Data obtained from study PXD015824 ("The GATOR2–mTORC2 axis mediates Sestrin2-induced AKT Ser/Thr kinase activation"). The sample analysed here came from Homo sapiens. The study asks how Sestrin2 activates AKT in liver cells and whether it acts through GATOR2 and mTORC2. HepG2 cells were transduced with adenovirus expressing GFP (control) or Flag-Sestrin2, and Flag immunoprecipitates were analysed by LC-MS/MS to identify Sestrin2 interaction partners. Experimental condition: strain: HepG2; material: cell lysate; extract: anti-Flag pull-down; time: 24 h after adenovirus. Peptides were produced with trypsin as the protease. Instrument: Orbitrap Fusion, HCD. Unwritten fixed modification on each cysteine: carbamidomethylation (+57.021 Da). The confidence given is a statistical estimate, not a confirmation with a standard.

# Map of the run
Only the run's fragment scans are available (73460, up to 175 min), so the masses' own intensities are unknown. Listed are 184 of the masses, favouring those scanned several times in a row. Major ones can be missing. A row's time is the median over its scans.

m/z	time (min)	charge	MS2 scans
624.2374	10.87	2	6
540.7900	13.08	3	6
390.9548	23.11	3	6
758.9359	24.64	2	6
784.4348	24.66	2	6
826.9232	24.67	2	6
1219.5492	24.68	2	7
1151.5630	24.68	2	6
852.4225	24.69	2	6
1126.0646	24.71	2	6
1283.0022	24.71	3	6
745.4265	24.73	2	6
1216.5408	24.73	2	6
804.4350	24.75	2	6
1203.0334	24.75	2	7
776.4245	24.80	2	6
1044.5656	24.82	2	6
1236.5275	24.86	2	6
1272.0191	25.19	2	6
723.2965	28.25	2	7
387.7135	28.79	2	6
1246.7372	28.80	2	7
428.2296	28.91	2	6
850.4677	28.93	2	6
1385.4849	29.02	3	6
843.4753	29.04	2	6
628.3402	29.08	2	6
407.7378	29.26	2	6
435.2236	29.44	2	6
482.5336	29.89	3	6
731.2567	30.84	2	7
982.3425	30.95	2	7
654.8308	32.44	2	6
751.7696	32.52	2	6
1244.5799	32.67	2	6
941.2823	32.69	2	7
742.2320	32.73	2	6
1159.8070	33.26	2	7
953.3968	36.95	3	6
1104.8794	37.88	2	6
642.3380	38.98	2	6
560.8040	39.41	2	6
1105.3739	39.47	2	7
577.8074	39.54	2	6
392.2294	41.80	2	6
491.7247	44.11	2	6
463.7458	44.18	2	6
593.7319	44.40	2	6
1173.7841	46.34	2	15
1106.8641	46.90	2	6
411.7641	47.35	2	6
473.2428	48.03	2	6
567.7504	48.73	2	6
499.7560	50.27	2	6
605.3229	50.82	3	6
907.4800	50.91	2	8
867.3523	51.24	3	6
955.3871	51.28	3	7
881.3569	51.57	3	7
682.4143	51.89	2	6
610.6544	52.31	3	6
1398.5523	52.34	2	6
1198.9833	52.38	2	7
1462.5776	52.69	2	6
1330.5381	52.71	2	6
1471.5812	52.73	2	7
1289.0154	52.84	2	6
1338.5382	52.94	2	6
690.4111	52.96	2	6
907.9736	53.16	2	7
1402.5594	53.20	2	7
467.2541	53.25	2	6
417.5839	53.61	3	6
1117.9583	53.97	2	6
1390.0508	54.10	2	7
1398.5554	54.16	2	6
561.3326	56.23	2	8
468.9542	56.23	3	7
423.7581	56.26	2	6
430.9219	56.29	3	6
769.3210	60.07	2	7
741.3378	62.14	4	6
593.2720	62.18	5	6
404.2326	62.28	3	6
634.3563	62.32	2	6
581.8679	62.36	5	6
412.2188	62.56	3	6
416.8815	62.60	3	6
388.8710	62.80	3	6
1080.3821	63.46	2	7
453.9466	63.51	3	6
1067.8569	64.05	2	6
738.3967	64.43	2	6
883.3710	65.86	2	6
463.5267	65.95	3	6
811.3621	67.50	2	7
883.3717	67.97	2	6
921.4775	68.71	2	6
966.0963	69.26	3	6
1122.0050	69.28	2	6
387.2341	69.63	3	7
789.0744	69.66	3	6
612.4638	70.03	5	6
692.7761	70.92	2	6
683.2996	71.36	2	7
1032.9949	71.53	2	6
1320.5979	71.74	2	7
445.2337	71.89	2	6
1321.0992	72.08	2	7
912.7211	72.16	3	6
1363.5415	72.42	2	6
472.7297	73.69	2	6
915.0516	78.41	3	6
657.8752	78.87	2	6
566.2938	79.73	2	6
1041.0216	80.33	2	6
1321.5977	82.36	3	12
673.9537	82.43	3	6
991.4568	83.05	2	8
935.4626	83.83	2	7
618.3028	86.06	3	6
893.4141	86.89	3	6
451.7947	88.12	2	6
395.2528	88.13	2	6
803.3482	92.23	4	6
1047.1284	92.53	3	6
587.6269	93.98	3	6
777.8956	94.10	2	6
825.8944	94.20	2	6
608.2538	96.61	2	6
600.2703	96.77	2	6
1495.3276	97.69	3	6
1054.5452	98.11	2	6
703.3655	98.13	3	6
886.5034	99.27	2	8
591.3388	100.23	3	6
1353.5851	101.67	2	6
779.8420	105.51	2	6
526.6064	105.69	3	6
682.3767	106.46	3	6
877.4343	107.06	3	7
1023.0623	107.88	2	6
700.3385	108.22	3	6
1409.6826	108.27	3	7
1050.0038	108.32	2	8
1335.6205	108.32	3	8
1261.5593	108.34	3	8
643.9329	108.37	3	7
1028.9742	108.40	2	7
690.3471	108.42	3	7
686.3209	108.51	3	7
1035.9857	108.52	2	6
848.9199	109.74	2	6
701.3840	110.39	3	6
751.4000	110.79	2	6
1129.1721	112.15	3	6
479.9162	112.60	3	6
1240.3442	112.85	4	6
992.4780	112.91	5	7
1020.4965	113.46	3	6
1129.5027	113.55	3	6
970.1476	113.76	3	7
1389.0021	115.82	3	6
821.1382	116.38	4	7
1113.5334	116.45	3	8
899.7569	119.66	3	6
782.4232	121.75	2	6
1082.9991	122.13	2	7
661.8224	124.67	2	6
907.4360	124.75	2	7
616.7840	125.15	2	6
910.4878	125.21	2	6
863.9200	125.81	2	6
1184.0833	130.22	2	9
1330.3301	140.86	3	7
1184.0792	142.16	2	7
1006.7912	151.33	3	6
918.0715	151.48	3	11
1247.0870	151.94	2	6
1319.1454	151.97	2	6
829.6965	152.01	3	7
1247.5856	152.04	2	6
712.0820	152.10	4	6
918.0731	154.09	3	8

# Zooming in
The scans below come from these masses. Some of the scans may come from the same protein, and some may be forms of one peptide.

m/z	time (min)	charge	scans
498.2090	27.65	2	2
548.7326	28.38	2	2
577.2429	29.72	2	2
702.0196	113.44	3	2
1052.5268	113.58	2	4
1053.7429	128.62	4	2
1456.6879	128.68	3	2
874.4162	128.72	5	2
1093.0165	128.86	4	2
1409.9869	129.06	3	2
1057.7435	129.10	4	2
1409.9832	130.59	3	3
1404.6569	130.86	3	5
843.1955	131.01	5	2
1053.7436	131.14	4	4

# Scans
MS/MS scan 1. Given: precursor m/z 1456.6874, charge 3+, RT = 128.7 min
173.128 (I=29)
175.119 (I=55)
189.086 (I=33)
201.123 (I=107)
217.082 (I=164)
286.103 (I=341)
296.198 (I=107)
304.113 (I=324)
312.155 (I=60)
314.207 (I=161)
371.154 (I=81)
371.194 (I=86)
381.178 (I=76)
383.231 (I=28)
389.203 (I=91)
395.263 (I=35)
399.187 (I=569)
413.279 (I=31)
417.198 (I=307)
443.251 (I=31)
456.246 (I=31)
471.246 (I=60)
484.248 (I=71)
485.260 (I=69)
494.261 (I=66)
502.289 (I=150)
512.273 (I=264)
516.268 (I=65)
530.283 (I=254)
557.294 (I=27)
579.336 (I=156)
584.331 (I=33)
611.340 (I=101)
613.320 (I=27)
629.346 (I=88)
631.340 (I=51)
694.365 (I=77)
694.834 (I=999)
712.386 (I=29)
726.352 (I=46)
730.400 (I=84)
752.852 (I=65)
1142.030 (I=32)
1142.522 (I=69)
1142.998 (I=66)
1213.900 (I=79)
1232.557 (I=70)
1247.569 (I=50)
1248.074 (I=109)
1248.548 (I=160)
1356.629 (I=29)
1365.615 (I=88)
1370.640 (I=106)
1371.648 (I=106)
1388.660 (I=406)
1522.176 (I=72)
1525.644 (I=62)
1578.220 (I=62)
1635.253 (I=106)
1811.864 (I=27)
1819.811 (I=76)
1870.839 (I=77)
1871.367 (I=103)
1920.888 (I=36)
Suggested sequence: SESLLVTPSADILEPSPHPDMLCFVEDPTFGYEDFTRR (prob. 90%)
Identified fragments: {"694.834": "y11++", "399.187": "b4-H2O", "1388.660": "y11", "286.103": "b3-H2O", "304.113": "b3", "417.198": "b4", "512.273": "b5-H2O", "530.283": "b5", "217.082": "b2", "314.207": "internal SLL", "579.336": "y4", "502.289": "a5", "201.123": "internal SL", "296.198": "internal SLL-H2O", "1371.648": "y11-NH3", "1370.640": "y11-H2O", "611.340": "b6-H2O", "389.203": "a4", "629.346": "b6", "730.400": "b7", "371.154": "internal PSAD", "694.365": "y5", "1819.811": "y31++", "1142.522": "y18++ M+1", "1578.220": "y26++", "471.246": "internal DILE", "175.119": "y1", "189.086": "a2", "1142.030": "y18++", "413.279": "internal SLLV", "443.251": "internal ESLL", "173.128": "internal SL-CO", "712.386": "b7-H2O"}

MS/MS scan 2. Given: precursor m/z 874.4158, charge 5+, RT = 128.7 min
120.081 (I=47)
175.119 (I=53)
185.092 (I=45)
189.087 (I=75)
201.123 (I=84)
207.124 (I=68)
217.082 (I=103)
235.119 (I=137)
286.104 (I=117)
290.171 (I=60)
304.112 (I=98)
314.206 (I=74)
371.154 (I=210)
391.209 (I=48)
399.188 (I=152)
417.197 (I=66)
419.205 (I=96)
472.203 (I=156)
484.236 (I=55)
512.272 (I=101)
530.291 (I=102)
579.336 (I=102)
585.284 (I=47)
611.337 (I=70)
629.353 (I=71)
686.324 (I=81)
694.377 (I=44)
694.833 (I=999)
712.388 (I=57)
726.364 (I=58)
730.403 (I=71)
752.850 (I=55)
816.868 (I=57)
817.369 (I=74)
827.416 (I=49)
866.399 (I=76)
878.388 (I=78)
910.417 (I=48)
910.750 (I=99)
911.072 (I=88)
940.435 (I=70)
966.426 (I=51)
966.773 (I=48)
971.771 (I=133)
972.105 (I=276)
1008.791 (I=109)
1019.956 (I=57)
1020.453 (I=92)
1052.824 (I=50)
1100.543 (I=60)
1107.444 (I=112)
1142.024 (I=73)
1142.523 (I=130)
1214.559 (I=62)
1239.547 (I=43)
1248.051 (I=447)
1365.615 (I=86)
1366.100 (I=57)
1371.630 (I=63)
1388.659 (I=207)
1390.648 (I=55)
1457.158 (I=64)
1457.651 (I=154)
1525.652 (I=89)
Same neutral mass as scan 1, in a different charge state and at about the same time. Recurring here: scan 1's b6, b7, y1, y4, y5, y11, y11++ and y18++.
Suggested sequence: SESLLVTPSADILEPSPHPDMLCFVEDPTFGYEDFTRR (prob. 90%)
Identified fragments: {"694.833": "y11++", "1248.051": "y20++", "972.105": "y24+++ M+1", "371.154": "internal PSAD", "1388.659": "y11", "1457.651": "y24++ M+1", "399.188": "b4-H2O", "235.119": "internal PH", "971.771": "y24+++", "1142.523": "y18++ M+1", "286.104": "b3-H2O", "217.082": "b2", "579.336": "y4", "530.291": "b5", "512.272": "b5-H2O", "910.750": "y22+++ M+1", "304.112": "b3", "419.205": "internal PSPH", "1020.453": "y16++ M+1", "201.123": "internal SL", "686.324": "y11-NH3++", "866.399": "y14++", "189.087": "a2", "817.369": "y13++ M+1", "314.206": "internal SLL", "1142.024": "y18++", "629.353": "b6", "730.403": "b7", "611.337": "b6-H2O", "207.124": "internal PH-CO", "417.197": "b4", "1457.158": "y24++", "1371.630": "y11-NH3", "1100.543": "b11", "290.171": "y4++", "712.388": "b7-H2O", "816.868": "y13++", "1019.956": "y16++", "484.236": "internal PSADI", "175.119": "y1", "910.417": "y22+++", "120.081": "Imm-F", "185.092": "internal PS", "694.377": "y5", "1239.547": "y20-NH3++"}

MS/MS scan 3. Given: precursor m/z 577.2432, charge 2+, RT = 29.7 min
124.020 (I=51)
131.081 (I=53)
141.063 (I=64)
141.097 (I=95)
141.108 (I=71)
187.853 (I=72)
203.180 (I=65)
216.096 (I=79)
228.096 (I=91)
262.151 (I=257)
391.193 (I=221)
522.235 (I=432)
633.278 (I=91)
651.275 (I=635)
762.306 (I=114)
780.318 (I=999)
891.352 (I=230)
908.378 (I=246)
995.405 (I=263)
Suggested sequence: GTSQEEMESR (prob. 99%)
Identified fragments: {"780.318": "y6", "651.275": "y5", "522.235": "y4", "995.405": "y8", "262.151": "y2", "908.378": "y7", "891.352": "y7-NH3", "391.193": "y3", "762.306": "y6-H2O", "228.096": "b3-H2O", "216.096": "internal SQ", "141.063": "b2-H2O", "131.081": "a2"}

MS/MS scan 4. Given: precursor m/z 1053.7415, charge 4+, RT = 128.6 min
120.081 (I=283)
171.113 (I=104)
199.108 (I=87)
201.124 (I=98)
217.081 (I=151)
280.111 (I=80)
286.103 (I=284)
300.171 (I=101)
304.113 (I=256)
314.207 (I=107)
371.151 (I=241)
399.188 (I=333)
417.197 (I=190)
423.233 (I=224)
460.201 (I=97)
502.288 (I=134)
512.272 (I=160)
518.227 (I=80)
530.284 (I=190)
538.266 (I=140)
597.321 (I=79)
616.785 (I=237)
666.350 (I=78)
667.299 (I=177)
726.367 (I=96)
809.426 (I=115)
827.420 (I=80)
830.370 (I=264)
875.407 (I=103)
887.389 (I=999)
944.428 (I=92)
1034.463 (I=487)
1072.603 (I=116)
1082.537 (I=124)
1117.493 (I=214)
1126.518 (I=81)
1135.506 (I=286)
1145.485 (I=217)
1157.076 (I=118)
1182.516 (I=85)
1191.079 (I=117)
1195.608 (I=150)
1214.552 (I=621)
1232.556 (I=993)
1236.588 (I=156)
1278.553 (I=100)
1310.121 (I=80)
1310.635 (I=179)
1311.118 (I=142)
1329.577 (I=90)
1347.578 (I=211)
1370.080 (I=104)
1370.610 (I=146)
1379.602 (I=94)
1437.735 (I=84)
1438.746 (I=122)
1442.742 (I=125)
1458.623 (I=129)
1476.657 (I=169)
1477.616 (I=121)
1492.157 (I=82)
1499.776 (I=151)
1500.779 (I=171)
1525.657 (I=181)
Relative to scan 1, the neutral mass is about 156.10 Da lighter. Shared peaks include scan 1's b2, b3, b4 and b5. Moved by the same mass, divided by the ion's charge: that scan's y4 to 423.233 (y3 here), y5 to 538.266 (y4 here), y11 to 1232.556 (y10 here), y11++ to 616.785 (y10++ here).
Suggested sequence: SESLLVTPSADILEPSPHPDMLCFVEDPTFGYEDFTR (prob. 90%)
Identified fragments: {"887.389": "y7", "1232.556": "y10", "1214.552": "y10-H2O", "1034.463": "y8", "399.188": "b4-H2O", "1135.506": "y9", "286.103": "b3-H2O", "120.081": "Imm-F", "830.370": "y6", "304.113": "b3", "616.785": "y10++", "423.233": "y3", "1117.493": "y9-H2O", "1347.578": "y11", "530.284": "b5", "417.197": "b4", "667.299": "y5", "1476.657": "y12", "512.272": "b5-H2O", "1236.588": "b23-H2O++", "217.081": "b2", "1195.608": "b12-H2O", "1370.610": "y23-NH3++", "538.266": "y4", "502.288": "a5", "1458.623": "y12-H2O", "1082.537": "b11-H2O", "1438.746": "b14-H2O M+1", "809.426": "b8-H2O", "314.207": "internal SLL", "171.113": "internal TP-CO", "1370.080": "y23-H2O++", "1278.553": "y21-NH3++", "201.124": "internal SL", "1329.577": "y11-H2O", "199.108": "internal TP", "1437.735": "b14-H2O", "1310.121": "b24-H2O++", "597.321": "internal PSADIL"}

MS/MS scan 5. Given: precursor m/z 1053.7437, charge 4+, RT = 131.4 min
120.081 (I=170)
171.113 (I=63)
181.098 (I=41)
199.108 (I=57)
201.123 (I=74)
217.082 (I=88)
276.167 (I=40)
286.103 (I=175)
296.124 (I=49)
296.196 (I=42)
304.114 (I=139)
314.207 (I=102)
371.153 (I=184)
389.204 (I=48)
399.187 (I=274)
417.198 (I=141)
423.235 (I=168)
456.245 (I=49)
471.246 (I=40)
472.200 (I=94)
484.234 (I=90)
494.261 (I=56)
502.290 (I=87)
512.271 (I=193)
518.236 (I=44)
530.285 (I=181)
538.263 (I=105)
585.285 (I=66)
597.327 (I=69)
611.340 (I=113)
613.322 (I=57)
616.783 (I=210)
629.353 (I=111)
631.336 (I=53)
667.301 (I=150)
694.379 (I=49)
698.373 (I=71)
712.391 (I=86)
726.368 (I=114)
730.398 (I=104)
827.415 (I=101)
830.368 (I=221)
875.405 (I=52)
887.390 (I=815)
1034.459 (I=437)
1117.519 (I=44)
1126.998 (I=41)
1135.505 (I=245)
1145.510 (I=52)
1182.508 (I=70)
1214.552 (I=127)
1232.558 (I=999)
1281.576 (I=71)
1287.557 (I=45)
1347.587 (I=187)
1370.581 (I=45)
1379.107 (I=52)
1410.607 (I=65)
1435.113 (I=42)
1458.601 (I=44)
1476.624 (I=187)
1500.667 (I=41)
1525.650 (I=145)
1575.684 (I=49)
Same precursor as scan 4, but 3 min later. Recurring here: that scan's y6, y7, y8, y9, y10, y10++, y11 and y12.
Suggested sequence: SESLLVTPSADILEPSPHPDMLCFVEDPTFGYEDFTR (prob. 99%)
Identified fragments: {"1232.558": "y10", "887.390": "y7", "1034.459": "y8", "399.187": "b4-H2O", "1135.505": "y9", "830.368": "y6", "616.783": "y10++", "512.271": "b5-H2O", "1476.624": "y12", "1347.587": "y11", "530.285": "b5", "286.103": "b3-H2O", "120.081": "Imm-F", "423.235": "y3", "667.301": "y5", "417.198": "b4", "304.114": "b3", "1214.552": "y10-H2O", "611.340": "b6-H2O", "629.353": "b6", "538.263": "y4", "730.398": "b7", "314.207": "internal SLL", "217.082": "b2", "502.290": "a5", "712.391": "b7-H2O", "201.123": "internal SL", "597.327": "internal PSADIL", "171.113": "internal TP-CO", "199.108": "internal TP", "1379.107": "y23++", "1575.684": "y13", "389.204": "a4", "1370.581": "y23-NH3++", "1435.113": "y24-NH3++", "296.196": "internal SLL-H2O", "181.098": "internal TP-H2O", "276.167": "y2", "471.246": "internal DILE"}

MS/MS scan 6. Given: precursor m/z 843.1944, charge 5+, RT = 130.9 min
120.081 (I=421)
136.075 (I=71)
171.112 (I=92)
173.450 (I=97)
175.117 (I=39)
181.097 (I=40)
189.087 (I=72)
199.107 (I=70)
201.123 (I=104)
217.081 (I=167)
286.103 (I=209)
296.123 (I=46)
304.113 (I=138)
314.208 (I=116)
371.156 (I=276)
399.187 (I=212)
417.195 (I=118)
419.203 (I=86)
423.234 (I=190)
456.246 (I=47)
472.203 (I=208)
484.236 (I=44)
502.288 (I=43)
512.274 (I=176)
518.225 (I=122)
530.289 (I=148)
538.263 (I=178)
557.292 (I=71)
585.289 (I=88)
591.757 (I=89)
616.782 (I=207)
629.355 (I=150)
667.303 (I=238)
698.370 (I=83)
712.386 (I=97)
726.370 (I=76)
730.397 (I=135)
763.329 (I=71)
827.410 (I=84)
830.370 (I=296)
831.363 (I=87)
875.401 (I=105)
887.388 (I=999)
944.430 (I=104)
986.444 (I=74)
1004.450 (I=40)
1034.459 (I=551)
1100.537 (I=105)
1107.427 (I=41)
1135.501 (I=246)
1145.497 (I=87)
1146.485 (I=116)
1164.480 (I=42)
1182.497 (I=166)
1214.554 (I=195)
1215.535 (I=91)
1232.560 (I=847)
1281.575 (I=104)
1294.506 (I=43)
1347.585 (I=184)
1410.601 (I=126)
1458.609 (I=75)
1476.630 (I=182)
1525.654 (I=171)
The same neutral mass as scan 4, at another charge, but 2 min later. Shared peaks include that scan's y6, y7, y8, y9, y10, y10++, y11 and y12.
Suggested sequence: SESLLVTPSADILEPSPHPDMLCFVEDPTFGYEDFTR (prob. 99%)
Identified fragments: {"887.388": "y7", "1232.560": "y10", "1034.459": "y8", "120.081": "Imm-F", "830.370": "y6", "371.156": "internal PSAD", "1135.501": "y9", "667.303": "y5", "399.187": "b4-H2O", "286.103": "b3-H2O", "616.782": "y10++", "1214.554": "y10-H2O", "423.234": "y3", "1347.585": "y11", "1476.630": "y12", "538.263": "y4", "512.274": "b5-H2O", "217.081": "b2", "629.355": "b6", "530.289": "b5", "304.113": "b3", "730.397": "b7", "417.195": "b4", "314.208": "internal SLL", "1100.537": "b11", "201.123": "internal SL", "712.386": "b7-H2O", "171.112": "internal TP-CO", "1215.535": "y10-NH3", "419.203": "internal PSPH", "1458.609": "y12-H2O", "189.087": "a2", "136.075": "Imm-Y", "199.107": "internal TP", "484.236": "internal PSADI", "502.288": "a5", "181.097": "internal TP-H2O", "175.117": "y1"}

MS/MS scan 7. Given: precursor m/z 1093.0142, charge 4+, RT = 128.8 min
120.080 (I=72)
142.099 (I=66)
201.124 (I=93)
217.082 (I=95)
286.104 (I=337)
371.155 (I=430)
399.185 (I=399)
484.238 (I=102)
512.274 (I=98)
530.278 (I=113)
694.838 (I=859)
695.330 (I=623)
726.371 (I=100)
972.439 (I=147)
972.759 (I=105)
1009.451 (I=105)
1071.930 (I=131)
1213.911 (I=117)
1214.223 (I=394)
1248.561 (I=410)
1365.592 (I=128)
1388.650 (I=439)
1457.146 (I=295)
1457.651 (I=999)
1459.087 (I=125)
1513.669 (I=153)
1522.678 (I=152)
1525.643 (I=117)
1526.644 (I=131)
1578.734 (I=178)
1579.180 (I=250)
Suggested sequence: no confident match

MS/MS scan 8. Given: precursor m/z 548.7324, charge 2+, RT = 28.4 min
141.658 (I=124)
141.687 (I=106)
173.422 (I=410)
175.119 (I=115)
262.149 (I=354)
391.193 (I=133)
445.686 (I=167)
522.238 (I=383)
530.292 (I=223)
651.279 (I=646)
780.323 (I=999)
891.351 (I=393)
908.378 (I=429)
Compared with scan 3, the neutral mass is about 57.02 Da lighter. Shared peaks include scan 3's y2, y3, y4, y5, y6 and y7.
Suggested sequence: TSQEEMESR (prob. 99%)
Identified fragments: {"780.323": "y6", "651.279": "y5", "908.378": "y7", "891.351": "y7-NH3", "522.238": "y4", "262.149": "y2", "445.686": "y7-H2O++", "391.193": "y3", "175.119": "y1"}

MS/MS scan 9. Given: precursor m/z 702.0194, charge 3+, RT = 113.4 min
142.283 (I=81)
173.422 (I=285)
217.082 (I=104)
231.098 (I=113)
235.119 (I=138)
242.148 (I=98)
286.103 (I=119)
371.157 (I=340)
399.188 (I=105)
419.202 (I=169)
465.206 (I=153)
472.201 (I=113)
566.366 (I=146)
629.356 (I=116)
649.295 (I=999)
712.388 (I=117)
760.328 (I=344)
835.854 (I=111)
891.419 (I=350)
Suggested sequence: SESLLVTPSADILEPSPHPD (prob. 90%)
Identified fragments: {"649.295": "y6", "891.419": "y8", "760.328": "y7-H2O", "371.157": "internal PSAD", "419.202": "internal PSPH", "465.206": "y4", "235.119": "internal PH", "286.103": "b3-H2O", "712.388": "b7-H2O", "629.356": "b6", "231.098": "y2", "399.188": "b4-H2O", "217.082": "b2"}

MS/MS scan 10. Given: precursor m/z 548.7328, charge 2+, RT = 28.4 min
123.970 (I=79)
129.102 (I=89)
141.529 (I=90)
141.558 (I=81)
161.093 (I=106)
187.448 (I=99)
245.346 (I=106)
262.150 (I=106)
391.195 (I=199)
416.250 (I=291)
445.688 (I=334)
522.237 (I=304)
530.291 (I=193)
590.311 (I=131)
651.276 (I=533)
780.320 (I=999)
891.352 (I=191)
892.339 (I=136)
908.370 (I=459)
The same precursor as scan 8 and at about the same time. The peaks in common include scan 8's y2, y3, y4, y5, y6 and y7.
Suggested sequence: TSQEEMESR (prob. 99%)
Identified fragments: {"780.320": "y6", "651.276": "y5", "908.370": "y7", "445.688": "y7-H2O++", "522.237": "y4", "391.195": "y3", "891.352": "y7-NH3", "262.150": "y2", "161.093": "a2"}

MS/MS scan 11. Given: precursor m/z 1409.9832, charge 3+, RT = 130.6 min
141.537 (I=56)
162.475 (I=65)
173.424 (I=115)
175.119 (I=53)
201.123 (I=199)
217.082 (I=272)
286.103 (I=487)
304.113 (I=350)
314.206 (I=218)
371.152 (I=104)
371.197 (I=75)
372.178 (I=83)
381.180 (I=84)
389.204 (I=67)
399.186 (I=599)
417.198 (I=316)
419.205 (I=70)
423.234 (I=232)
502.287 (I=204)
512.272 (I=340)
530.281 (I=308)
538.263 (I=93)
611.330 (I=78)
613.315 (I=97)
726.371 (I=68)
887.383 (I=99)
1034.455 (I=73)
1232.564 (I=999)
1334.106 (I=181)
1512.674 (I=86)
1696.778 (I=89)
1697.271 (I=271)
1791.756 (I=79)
Compared with scan 5, this peptide measures about 15.98 Da heavier. The peaks in common include that scan's b3, b4, b5, y3, y4, y7, y8 and y10.
Suggested sequence: SESLLVTPSADILEPSPHPDM[+15.9949]LCFVEDPTFGYEDFTR (prob. 90%)
Identified fragments: {"1232.564": "y10", "399.186": "b4-H2O", "286.103": "b3-H2O", "304.113": "b3", "512.272": "b5-H2O", "417.198": "b4", "530.281": "b5", "217.082": "b2", "423.234": "y3", "314.206": "internal SLL", "502.287": "a5", "201.123": "internal SL", "887.383": "y7", "538.263": "y4", "1034.455": "y8", "419.205": "internal PSPH", "389.204": "a4", "175.119": "y1"}

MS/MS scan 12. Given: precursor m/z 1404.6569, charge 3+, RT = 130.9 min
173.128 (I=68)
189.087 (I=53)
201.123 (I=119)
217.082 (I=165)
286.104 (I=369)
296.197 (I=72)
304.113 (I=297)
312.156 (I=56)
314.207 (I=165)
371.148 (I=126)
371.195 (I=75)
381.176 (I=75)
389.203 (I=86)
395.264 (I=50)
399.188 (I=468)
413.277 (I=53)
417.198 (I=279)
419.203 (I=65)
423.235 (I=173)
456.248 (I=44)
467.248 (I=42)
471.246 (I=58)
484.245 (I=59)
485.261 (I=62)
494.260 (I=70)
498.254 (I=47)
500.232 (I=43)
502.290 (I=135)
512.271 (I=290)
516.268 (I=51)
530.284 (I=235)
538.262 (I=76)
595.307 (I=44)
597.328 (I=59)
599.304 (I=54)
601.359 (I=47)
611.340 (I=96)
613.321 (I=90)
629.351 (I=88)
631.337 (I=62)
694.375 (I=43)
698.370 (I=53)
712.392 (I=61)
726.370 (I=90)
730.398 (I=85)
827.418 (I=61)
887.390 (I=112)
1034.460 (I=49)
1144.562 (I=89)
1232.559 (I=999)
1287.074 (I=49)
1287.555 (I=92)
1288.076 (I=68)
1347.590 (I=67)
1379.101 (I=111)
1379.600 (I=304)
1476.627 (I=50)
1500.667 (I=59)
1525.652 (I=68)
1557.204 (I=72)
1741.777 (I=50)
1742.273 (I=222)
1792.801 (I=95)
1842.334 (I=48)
The same neutral mass as scan 5, at another charge. Shared peaks include that scan's y3, y4, y7, y8, y10, y11, y12 and y23++.
Suggested sequence: SESLLVTPSADILEPSPHPDMLCFVEDPTFGYEDFTR (prob. 90%)
Identified fragments: {"1232.559": "y10", "399.188": "b4-H2O", "286.104": "b3-H2O", "1379.600": "y23++ M+1", "304.113": "b3", "512.271": "b5-H2O", "417.198": "b4", "530.284": "b5", "423.235": "y3", "314.207": "internal SLL", "217.082": "b2", "502.290": "a5", "201.123": "internal SL", "887.390": "y7", "1379.101": "y23++", "611.340": "b6-H2O", "629.351": "b6", "389.203": "a4", "730.398": "b7", "538.262": "y4", "296.197": "internal SLL-H2O", "173.128": "internal SL-CO", "1347.590": "y11", "419.203": "internal PSPH", "712.392": "b7-H2O", "597.328": "internal PSADIL", "471.246": "internal DILE", "413.277": "internal SLLV", "189.087": "a2", "1476.627": "y12", "1741.777": "y30++", "1034.460": "y8", "601.359": "a6"}

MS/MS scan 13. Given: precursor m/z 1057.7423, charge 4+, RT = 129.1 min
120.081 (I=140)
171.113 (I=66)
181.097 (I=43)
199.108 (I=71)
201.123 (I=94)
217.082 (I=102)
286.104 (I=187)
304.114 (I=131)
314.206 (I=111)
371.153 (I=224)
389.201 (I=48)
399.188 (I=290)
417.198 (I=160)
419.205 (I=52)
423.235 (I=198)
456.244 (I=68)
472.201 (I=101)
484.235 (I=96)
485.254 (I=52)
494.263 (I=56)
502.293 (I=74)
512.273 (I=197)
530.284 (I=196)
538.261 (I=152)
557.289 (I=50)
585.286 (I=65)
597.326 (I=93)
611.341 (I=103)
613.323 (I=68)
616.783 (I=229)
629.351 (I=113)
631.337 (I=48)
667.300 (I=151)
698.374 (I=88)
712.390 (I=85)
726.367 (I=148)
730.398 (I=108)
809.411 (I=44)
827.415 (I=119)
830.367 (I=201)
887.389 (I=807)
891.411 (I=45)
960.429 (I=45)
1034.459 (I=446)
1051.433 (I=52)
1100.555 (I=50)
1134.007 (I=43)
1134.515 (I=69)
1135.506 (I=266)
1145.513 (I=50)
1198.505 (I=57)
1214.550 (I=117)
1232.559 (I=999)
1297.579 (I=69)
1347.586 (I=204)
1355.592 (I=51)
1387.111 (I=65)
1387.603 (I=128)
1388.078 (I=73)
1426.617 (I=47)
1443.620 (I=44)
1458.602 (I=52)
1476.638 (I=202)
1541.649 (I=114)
The same neutral mass as scan 11, in a different charge state. The peaks in common include that scan's b3, b4, b5, y3, y4, y7, y8 and y10.
Suggested sequence: SESLLVTPSADILEPSPHPDM[+15.9949]LCFVEDPTFGYEDFTR (prob. 98%)
Identified fragments: {"1232.559": "y10", "887.389": "y7", "1034.459": "y8", "399.188": "b4-H2O", "1135.506": "y9", "616.783": "y10++", "1347.586": "y11", "1476.638": "y12", "830.367": "y6", "423.235": "y3", "512.273": "b5-H2O", "530.284": "b5", "286.104": "b3-H2O", "417.198": "b4", "538.261": "y4", "667.300": "y5", "120.081": "Imm-F", "304.114": "b3", "1387.603": "y23++ M+1", "1214.550": "y10-H2O", "629.351": "b6", "314.206": "internal SLL", "730.398": "b7", "611.341": "b6-H2O", "217.082": "b2", "201.123": "internal SL", "597.326": "internal PSADIL", "712.390": "b7-H2O", "199.108": "internal TP", "1134.515": "y29+++", "171.113": "internal TP-CO", "1387.111": "y23++", "419.205": "internal PSPH", "1100.555": "b11", "389.201": "a4", "181.097": "internal TP-H2O"}

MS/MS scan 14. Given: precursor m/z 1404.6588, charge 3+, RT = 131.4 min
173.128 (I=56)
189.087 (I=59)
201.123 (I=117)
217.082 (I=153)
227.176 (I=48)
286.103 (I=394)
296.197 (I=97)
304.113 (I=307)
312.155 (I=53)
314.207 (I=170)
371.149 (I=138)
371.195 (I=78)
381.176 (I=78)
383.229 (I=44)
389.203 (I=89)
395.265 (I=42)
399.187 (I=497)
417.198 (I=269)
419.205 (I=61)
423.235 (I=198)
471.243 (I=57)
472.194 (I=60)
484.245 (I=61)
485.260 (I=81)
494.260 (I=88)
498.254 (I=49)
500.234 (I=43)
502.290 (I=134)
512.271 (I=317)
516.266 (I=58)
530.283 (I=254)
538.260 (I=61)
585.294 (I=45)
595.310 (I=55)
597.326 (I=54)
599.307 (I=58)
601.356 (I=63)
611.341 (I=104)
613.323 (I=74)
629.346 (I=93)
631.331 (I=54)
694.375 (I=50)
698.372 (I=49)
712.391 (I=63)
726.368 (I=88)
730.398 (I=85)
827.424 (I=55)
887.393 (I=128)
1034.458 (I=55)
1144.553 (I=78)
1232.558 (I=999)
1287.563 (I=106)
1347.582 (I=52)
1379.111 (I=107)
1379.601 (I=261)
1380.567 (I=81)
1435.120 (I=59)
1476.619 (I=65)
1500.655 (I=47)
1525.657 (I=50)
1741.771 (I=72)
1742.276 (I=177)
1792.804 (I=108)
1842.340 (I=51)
Same precursor as scan 12. The peaks in common include scan 12's y4, y7, y8, y10, y11, y12, y23++ and y30++.
Suggested sequence: SESLLVTPSADILEPSPHPDMLCFVEDPTFGYEDFTR (prob. 90%)
Identified fragments: {"1232.558": "y10", "399.187": "b4-H2O", "286.103": "b3-H2O", "512.271": "b5-H2O", "304.113": "b3", "417.198": "b4", "1379.601": "y23++ M+1", "530.283": "b5", "423.235": "y3", "1742.276": "y30++ M+1", "314.207": "internal SLL", "217.082": "b2", "502.290": "a5", "887.393": "y7", "201.123": "internal SL", "1379.111": "y23++", "611.341": "b6-H2O", "296.197": "internal SLL-H2O", "629.346": "b6", "389.203": "a4", "730.398": "b7", "1741.771": "y30++", "1476.619": "y12", "712.391": "b7-H2O", "601.356": "a6", "419.205": "internal PSPH", "538.260": "y4", "189.087": "a2", "1435.120": "y24-NH3++", "471.243": "internal DILE", "173.128": "internal SL-CO", "1034.458": "y8", "597.326": "internal PSADIL", "1347.582": "y11", "227.176": "internal LL"}

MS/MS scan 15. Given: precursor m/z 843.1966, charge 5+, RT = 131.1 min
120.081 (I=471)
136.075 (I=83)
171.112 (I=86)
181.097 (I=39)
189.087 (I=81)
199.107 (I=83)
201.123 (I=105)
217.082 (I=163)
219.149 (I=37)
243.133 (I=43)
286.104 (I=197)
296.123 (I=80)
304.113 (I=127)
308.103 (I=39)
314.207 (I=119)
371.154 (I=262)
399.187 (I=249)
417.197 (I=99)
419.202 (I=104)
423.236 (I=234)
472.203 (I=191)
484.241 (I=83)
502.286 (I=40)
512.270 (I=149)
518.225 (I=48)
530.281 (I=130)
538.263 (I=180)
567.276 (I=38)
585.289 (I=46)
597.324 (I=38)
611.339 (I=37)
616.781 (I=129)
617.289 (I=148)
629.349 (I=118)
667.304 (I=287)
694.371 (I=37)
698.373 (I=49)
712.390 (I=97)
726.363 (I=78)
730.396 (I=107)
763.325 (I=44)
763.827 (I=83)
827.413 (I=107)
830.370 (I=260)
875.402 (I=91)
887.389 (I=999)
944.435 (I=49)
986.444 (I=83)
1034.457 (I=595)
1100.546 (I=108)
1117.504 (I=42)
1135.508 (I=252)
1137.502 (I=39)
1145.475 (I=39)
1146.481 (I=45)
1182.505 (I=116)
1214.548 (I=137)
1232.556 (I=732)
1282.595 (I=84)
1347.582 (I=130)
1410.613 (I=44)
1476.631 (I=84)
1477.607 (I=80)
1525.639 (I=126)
Same neutral mass as scan 5, in a different charge state and at about the same time. Shared peaks include scan 5's y6, y7, y8, y9, y10, y10++, y11 and y12.
Suggested sequence: SESLLVTPSADILEPSPHPDMLCFVEDPTFGYEDFTR (prob. 90%)
Identified fragments: {"887.389": "y7", "1232.556": "y10", "1034.457": "y8", "120.081": "Imm-F", "667.304": "y5", "371.154": "internal PSAD", "830.370": "y6", "1135.508": "y9", "399.187": "b4-H2O", "423.236": "y3", "286.104": "b3-H2O", "538.263": "y4", "217.082": "b2", "512.270": "b5-H2O", "1214.548": "y10-H2O", "530.281": "b5", "1347.582": "y11", "616.781": "y10++", "304.113": "b3", "314.207": "internal SLL", "629.349": "b6", "1100.546": "b11", "730.396": "b7", "201.123": "internal SL", "419.202": "internal PSPH", "417.197": "b4", "712.390": "b7-H2O", "171.112": "internal TP-CO", "1476.631": "y12", "199.107": "internal TP", "484.241": "internal PSADI", "136.075": "Imm-Y", "189.087": "a2", "243.133": "internal LE", "1117.504": "y9-H2O", "502.286": "a5", "308.103": "internal CF", "181.097": "internal TP-H2O", "597.324": "internal PSADIL", "611.339": "b6-H2O"}

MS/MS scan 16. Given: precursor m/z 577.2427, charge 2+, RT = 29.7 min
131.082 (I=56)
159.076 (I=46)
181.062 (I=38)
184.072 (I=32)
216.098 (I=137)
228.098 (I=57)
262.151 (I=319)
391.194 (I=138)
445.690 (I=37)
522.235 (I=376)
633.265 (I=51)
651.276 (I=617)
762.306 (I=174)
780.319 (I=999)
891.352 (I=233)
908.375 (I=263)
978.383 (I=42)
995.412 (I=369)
Same precursor as scan 3 and at about the same time. Shared peaks include that scan's y2, y3, y4, y5, y6, y7 and y8.
Suggested sequence: GTSQEEMESR (prob. 99%)
Identified fragments: {"780.319": "y6", "651.276": "y5", "522.235": "y4", "995.412": "y8", "262.151": "y2", "908.375": "y7", "891.352": "y7-NH3", "762.306": "y6-H2O", "391.194": "y3", "216.098": "internal SQ", "228.098": "b3-H2O", "131.082": "a2", "633.265": "y5-H2O", "159.076": "b2", "978.383": "y8-NH3", "445.690": "y7-H2O++"}

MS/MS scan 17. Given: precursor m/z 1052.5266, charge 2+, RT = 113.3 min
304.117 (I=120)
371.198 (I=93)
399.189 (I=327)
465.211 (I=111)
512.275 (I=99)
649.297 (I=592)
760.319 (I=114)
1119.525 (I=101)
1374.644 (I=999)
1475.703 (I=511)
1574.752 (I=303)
Suggested sequence: SESLLVTPSADILEPSPHPD (prob. 90%)
Identified fragments: {"1374.644": "y13", "649.297": "y6", "1475.703": "y14", "399.189": "b4-H2O", "1574.752": "y15", "304.117": "b3", "760.319": "y7-H2O", "465.211": "y4", "1119.525": "y10", "512.275": "b5-H2O"}

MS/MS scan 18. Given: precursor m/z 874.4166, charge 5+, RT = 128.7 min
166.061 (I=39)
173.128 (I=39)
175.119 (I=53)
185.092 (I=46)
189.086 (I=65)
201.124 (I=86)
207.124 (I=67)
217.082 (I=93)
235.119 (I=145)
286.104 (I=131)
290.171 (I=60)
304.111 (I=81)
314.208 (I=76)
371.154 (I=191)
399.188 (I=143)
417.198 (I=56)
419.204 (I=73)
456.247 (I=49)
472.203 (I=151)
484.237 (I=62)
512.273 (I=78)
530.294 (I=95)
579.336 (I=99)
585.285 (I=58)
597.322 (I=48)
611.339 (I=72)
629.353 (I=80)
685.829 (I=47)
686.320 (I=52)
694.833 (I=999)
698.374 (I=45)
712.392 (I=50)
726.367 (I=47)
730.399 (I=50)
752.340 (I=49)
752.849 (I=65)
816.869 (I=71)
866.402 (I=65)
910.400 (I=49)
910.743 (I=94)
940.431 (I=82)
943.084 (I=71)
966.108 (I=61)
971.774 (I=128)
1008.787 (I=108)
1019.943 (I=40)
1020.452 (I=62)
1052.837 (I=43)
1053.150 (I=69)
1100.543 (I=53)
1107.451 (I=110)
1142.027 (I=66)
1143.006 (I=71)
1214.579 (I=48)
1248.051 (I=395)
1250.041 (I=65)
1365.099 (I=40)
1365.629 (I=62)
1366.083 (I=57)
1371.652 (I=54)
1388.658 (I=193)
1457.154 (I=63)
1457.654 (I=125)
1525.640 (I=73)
The same precursor as scan 2 and at about the same time. Shared peaks include scan 2's y13++, y14++, y16++, y18++, y20++, y22+++, y24++ and y24+++.
Suggested sequence: SESLLVTPSADILEPSPHPDMLCFVEDPTFGYEDFTRR (prob. 90%)
Identified fragments: {"694.833": "y11++", "1248.051": "y20++", "1388.658": "y11", "371.154": "internal PSAD", "235.119": "internal PH", "399.188": "b4-H2O", "286.104": "b3-H2O", "971.774": "y24+++", "1457.654": "y24++ M+1", "579.336": "y4", "910.743": "y22+++ M+1", "217.082": "b2", "201.124": "internal SL", "304.111": "b3", "629.353": "b6", "512.273": "b5-H2O", "314.208": "internal SLL", "419.204": "internal PSPH", "611.339": "b6-H2O", "816.869": "y13++", "207.124": "internal PH-CO", "1142.027": "y18++", "866.402": "y14++", "189.086": "a2", "752.849": "y12++ M+1", "1457.154": "y24++", "1020.452": "y16++ M+1", "484.237": "internal PSADI", "290.171": "y4++", "417.198": "b4", "1371.652": "y11-NH3", "1100.543": "b11", "175.119": "y1", "686.320": "y11-NH3++", "712.392": "b7-H2O", "730.399": "b7", "752.340": "y12++", "910.400": "y22+++", "597.322": "internal PSADIL", "685.829": "y11-H2O++", "185.092": "internal PS", "1019.943": "y16++", "1365.099": "y22++", "173.128": "internal SL-CO"}

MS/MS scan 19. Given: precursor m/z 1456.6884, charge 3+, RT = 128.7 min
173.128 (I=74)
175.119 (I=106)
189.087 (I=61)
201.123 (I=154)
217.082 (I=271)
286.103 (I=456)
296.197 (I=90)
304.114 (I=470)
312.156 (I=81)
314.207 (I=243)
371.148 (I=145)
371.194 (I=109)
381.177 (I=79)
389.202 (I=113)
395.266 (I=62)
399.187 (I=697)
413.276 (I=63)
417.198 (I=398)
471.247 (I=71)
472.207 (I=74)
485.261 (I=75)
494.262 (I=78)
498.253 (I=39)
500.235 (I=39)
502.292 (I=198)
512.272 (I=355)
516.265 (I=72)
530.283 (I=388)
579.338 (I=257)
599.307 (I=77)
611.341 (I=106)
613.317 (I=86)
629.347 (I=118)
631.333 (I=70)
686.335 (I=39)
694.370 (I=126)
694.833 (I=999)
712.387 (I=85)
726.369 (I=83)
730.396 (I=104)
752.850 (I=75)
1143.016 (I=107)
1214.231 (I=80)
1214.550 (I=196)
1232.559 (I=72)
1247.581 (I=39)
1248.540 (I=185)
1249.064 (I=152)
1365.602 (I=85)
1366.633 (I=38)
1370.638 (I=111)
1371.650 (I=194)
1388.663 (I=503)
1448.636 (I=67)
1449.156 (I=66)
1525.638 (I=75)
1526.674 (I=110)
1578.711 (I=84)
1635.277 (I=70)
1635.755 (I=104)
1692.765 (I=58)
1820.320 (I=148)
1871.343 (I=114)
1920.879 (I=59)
Same neutral mass as scan 2, in a different charge state and at about the same time. Shared peaks include scan 2's b5, b6, b7, y1, y4, y5, y11 and y11++.
Suggested sequence: SESLLVTPSADILEPSPHPDMLCFVEDPTFGYEDFTRR (prob. 90%)
Identified fragments: {"694.833": "y11++", "399.187": "b4-H2O", "1388.663": "y11", "304.114": "b3", "286.103": "b3-H2O", "417.198": "b4", "530.283": "b5", "512.272": "b5-H2O", "217.082": "b2", "579.338": "y4", "314.207": "internal SLL", "1371.650": "y11-NH3", "201.123": "internal SL", "694.370": "y5", "629.347": "b6", "389.202": "a4", "1370.638": "y11-H2O", "611.341": "b6-H2O", "175.119": "y1", "730.396": "b7", "296.197": "internal SLL-H2O", "712.387": "b7-H2O", "173.128": "internal SL-CO", "471.247": "internal DILE", "1448.636": "y24-NH3++", "413.276": "internal SLLV", "189.087": "a2"}

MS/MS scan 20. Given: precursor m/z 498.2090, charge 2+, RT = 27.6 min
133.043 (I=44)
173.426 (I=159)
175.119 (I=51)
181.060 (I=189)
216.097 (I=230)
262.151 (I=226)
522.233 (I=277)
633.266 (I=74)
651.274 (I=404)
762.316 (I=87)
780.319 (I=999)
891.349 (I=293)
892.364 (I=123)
Against scan 8, this peptide measures about 101.05 Da lighter. Recurring here: scan 8's y1, y2, y4, y5 and y6.
Suggested sequence: SQEEMESR (prob. 99%)
Identified fragments: {"780.319": "y6", "651.274": "y5", "891.349": "y7-NH3", "522.233": "y4", "216.097": "b2", "262.151": "y2", "633.266": "y5-H2O", "175.119": "y1"}

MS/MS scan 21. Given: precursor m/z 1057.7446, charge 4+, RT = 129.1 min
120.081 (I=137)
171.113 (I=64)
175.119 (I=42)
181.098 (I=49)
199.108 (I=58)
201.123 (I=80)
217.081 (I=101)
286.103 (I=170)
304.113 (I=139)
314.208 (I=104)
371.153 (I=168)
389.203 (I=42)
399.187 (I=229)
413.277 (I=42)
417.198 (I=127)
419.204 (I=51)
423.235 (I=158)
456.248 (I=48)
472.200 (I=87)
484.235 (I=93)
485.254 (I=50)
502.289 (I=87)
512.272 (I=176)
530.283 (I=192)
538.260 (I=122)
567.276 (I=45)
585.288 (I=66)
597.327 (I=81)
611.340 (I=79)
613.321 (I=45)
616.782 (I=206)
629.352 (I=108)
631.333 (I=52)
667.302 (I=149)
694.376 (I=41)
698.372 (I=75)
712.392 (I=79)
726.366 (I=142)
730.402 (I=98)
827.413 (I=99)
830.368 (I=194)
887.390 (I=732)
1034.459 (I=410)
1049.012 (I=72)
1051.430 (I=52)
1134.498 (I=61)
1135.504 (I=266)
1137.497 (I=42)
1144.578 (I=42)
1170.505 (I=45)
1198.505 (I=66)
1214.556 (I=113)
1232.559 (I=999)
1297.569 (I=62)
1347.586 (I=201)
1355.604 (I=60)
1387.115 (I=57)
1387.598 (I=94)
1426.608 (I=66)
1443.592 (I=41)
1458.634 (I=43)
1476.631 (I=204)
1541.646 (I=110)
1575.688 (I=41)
The same precursor as scan 13 and at about the same time. The peaks in common include that scan's y7, y8, y9, y10, y10++, y11, y12 and y29+++.
Suggested sequence: SESLLVTPSADILEPSPHPDM[+15.9949]LCFVEDPTFGYEDFTR (prob. 98%)
Identified fragments: {"1232.559": "y10", "887.390": "y7", "1034.459": "y8", "1135.504": "y9", "399.187": "b4-H2O", "616.782": "y10++", "1476.631": "y12", "1347.586": "y11", "830.368": "y6", "530.283": "b5", "512.272": "b5-H2O", "286.103": "b3-H2O", "423.235": "y3", "667.302": "y5", "304.113": "b3", "120.081": "Imm-F", "417.198": "b4", "538.260": "y4", "1214.556": "y10-H2O", "629.352": "b6", "314.208": "internal SLL", "217.081": "b2", "730.402": "b7", "502.289": "a5", "597.327": "internal PSADIL", "201.123": "internal SL", "712.392": "b7-H2O", "611.340": "b6-H2O", "171.113": "internal TP-CO", "1134.498": "y29+++", "199.108": "internal TP", "419.204": "internal PSPH", "181.098": "internal TP-H2O", "389.203": "a4", "413.277": "internal SLLV", "175.119": "y1", "1575.688": "y13"}

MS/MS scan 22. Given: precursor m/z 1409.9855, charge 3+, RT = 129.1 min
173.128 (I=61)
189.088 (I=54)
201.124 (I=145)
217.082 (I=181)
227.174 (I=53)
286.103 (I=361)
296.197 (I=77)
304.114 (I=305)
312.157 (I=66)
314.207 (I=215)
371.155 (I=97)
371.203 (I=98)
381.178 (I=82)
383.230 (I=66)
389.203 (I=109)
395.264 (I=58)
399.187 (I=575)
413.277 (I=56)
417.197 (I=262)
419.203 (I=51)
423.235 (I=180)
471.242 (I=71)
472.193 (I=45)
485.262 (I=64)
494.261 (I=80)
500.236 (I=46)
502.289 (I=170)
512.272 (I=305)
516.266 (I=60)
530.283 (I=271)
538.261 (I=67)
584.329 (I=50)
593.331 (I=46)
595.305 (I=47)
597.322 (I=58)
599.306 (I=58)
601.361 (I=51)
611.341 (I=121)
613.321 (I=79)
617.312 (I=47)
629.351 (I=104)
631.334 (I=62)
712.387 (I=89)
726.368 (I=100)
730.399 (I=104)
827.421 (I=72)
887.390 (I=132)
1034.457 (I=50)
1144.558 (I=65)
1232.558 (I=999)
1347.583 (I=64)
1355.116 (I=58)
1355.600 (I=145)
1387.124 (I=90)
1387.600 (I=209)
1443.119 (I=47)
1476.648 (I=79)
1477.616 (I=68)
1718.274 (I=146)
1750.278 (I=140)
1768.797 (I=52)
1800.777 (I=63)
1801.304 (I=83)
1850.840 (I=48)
The same neutral mass as scan 13, in a different charge state and at about the same time. The peaks in common include that scan's b6, b7, y3, y4, y7, y8, y10 and y11.
Suggested sequence: SESLLVTPSADILEPSPHPDM[+15.9949]LCFVEDPTFGYEDFTR (prob. 90%)
Identified fragments: {"1232.558": "y10", "399.187": "b4-H2O", "286.103": "b3-H2O", "512.272": "b5-H2O", "304.114": "b3", "530.283": "b5", "417.197": "b4", "314.207": "internal SLL", "217.082": "b2", "423.235": "y3", "502.289": "a5", "201.124": "internal SL", "887.390": "y7", "611.341": "b6-H2O", "389.203": "a4", "730.399": "b7", "629.351": "b6", "371.155": "internal PSAD", "712.387": "b7-H2O", "296.197": "internal SLL-H2O", "471.242": "internal DILE", "538.261": "y4", "1347.583": "y11", "173.128": "internal SL-CO", "597.322": "internal PSADIL", "413.277": "internal SLLV", "189.088": "a2", "227.174": "internal LL", "419.203": "internal PSPH", "1034.457": "y8", "1443.119": "y24-NH3++"}

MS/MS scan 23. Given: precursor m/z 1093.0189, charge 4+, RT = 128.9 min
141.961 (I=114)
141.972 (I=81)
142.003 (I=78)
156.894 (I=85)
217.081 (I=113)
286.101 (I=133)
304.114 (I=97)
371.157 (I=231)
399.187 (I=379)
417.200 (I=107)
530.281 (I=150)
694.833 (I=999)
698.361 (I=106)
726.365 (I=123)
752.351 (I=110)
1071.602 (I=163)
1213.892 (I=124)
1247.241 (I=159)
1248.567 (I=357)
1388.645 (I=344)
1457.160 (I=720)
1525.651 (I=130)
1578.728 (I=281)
Suggested sequence: SESLLVTPSADILEPSPHPDMLCFVEDPTFGYEDFTRR selected as M+1 (prob. 60%)
Identified fragments: {"694.833": "y11++", "1457.160": "y24++", "399.187": "b4-H2O", "1388.645": "y11", "371.157": "internal PSAD", "1247.241": "y32+++", "530.281": "b5", "286.101": "b3-H2O", "217.081": "b2", "752.351": "y12++", "417.200": "b4", "304.114": "b3"}

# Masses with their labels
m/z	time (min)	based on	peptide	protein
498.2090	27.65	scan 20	SQEEMESR	SESN2
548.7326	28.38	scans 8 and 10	TSQEEMESR	SESN2
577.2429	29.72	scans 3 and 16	GTSQEEMESR	SESN2
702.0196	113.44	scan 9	SESLLVTPSADILEPSPHPD	SESN2
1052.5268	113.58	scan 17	SESLLVTPSADILEPSPHPD	SESN2
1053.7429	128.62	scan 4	SESLLVTPSADILEPSPHPDMLCFVEDPTFGYEDFTR	SESN2
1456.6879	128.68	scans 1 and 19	SESLLVTPSADILEPSPHPDMLCFVEDPTFGYEDFTRR	SESN2
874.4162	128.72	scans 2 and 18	SESLLVTPSADILEPSPHPDMLCFVEDPTFGYEDFTRR	SESN2
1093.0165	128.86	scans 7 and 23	SESLLVTPSADILEPSPHPDMLCFVEDPTFGYEDFTRR selected as M+1 (uncertain)	SESN2, if the peptide is right
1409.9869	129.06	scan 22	SESLLVTPSADILEPSPHPDM[+15.9949]LCFVEDPTFGYEDFTR	SESN2
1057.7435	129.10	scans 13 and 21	SESLLVTPSADILEPSPHPDM[+15.9949]LCFVEDPTFGYEDFTR	SESN2
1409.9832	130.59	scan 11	SESLLVTPSADILEPSPHPDM[+15.9949]LCFVEDPTFGYEDFTR	SESN2
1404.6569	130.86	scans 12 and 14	SESLLVTPSADILEPSPHPDMLCFVEDPTFGYEDFTR	SESN2
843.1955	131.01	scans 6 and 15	SESLLVTPSADILEPSPHPDMLCFVEDPTFGYEDFTR	SESN2
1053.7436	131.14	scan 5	SESLLVTPSADILEPSPHPDMLCFVEDPTFGYEDFTR	SESN2

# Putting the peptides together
- Scans 1, 2, 3, 4, 5, 6, 8, 9, 10, 11, 12, 13, 14, 15, 16, 17, 18, 19, 20, 21 and 22: 6 peptides of Sestrin-2 (SESN2, P58004). These scans cover residues 277-286 and 292-329 of its 480 residues. Scan 23 may belong here too.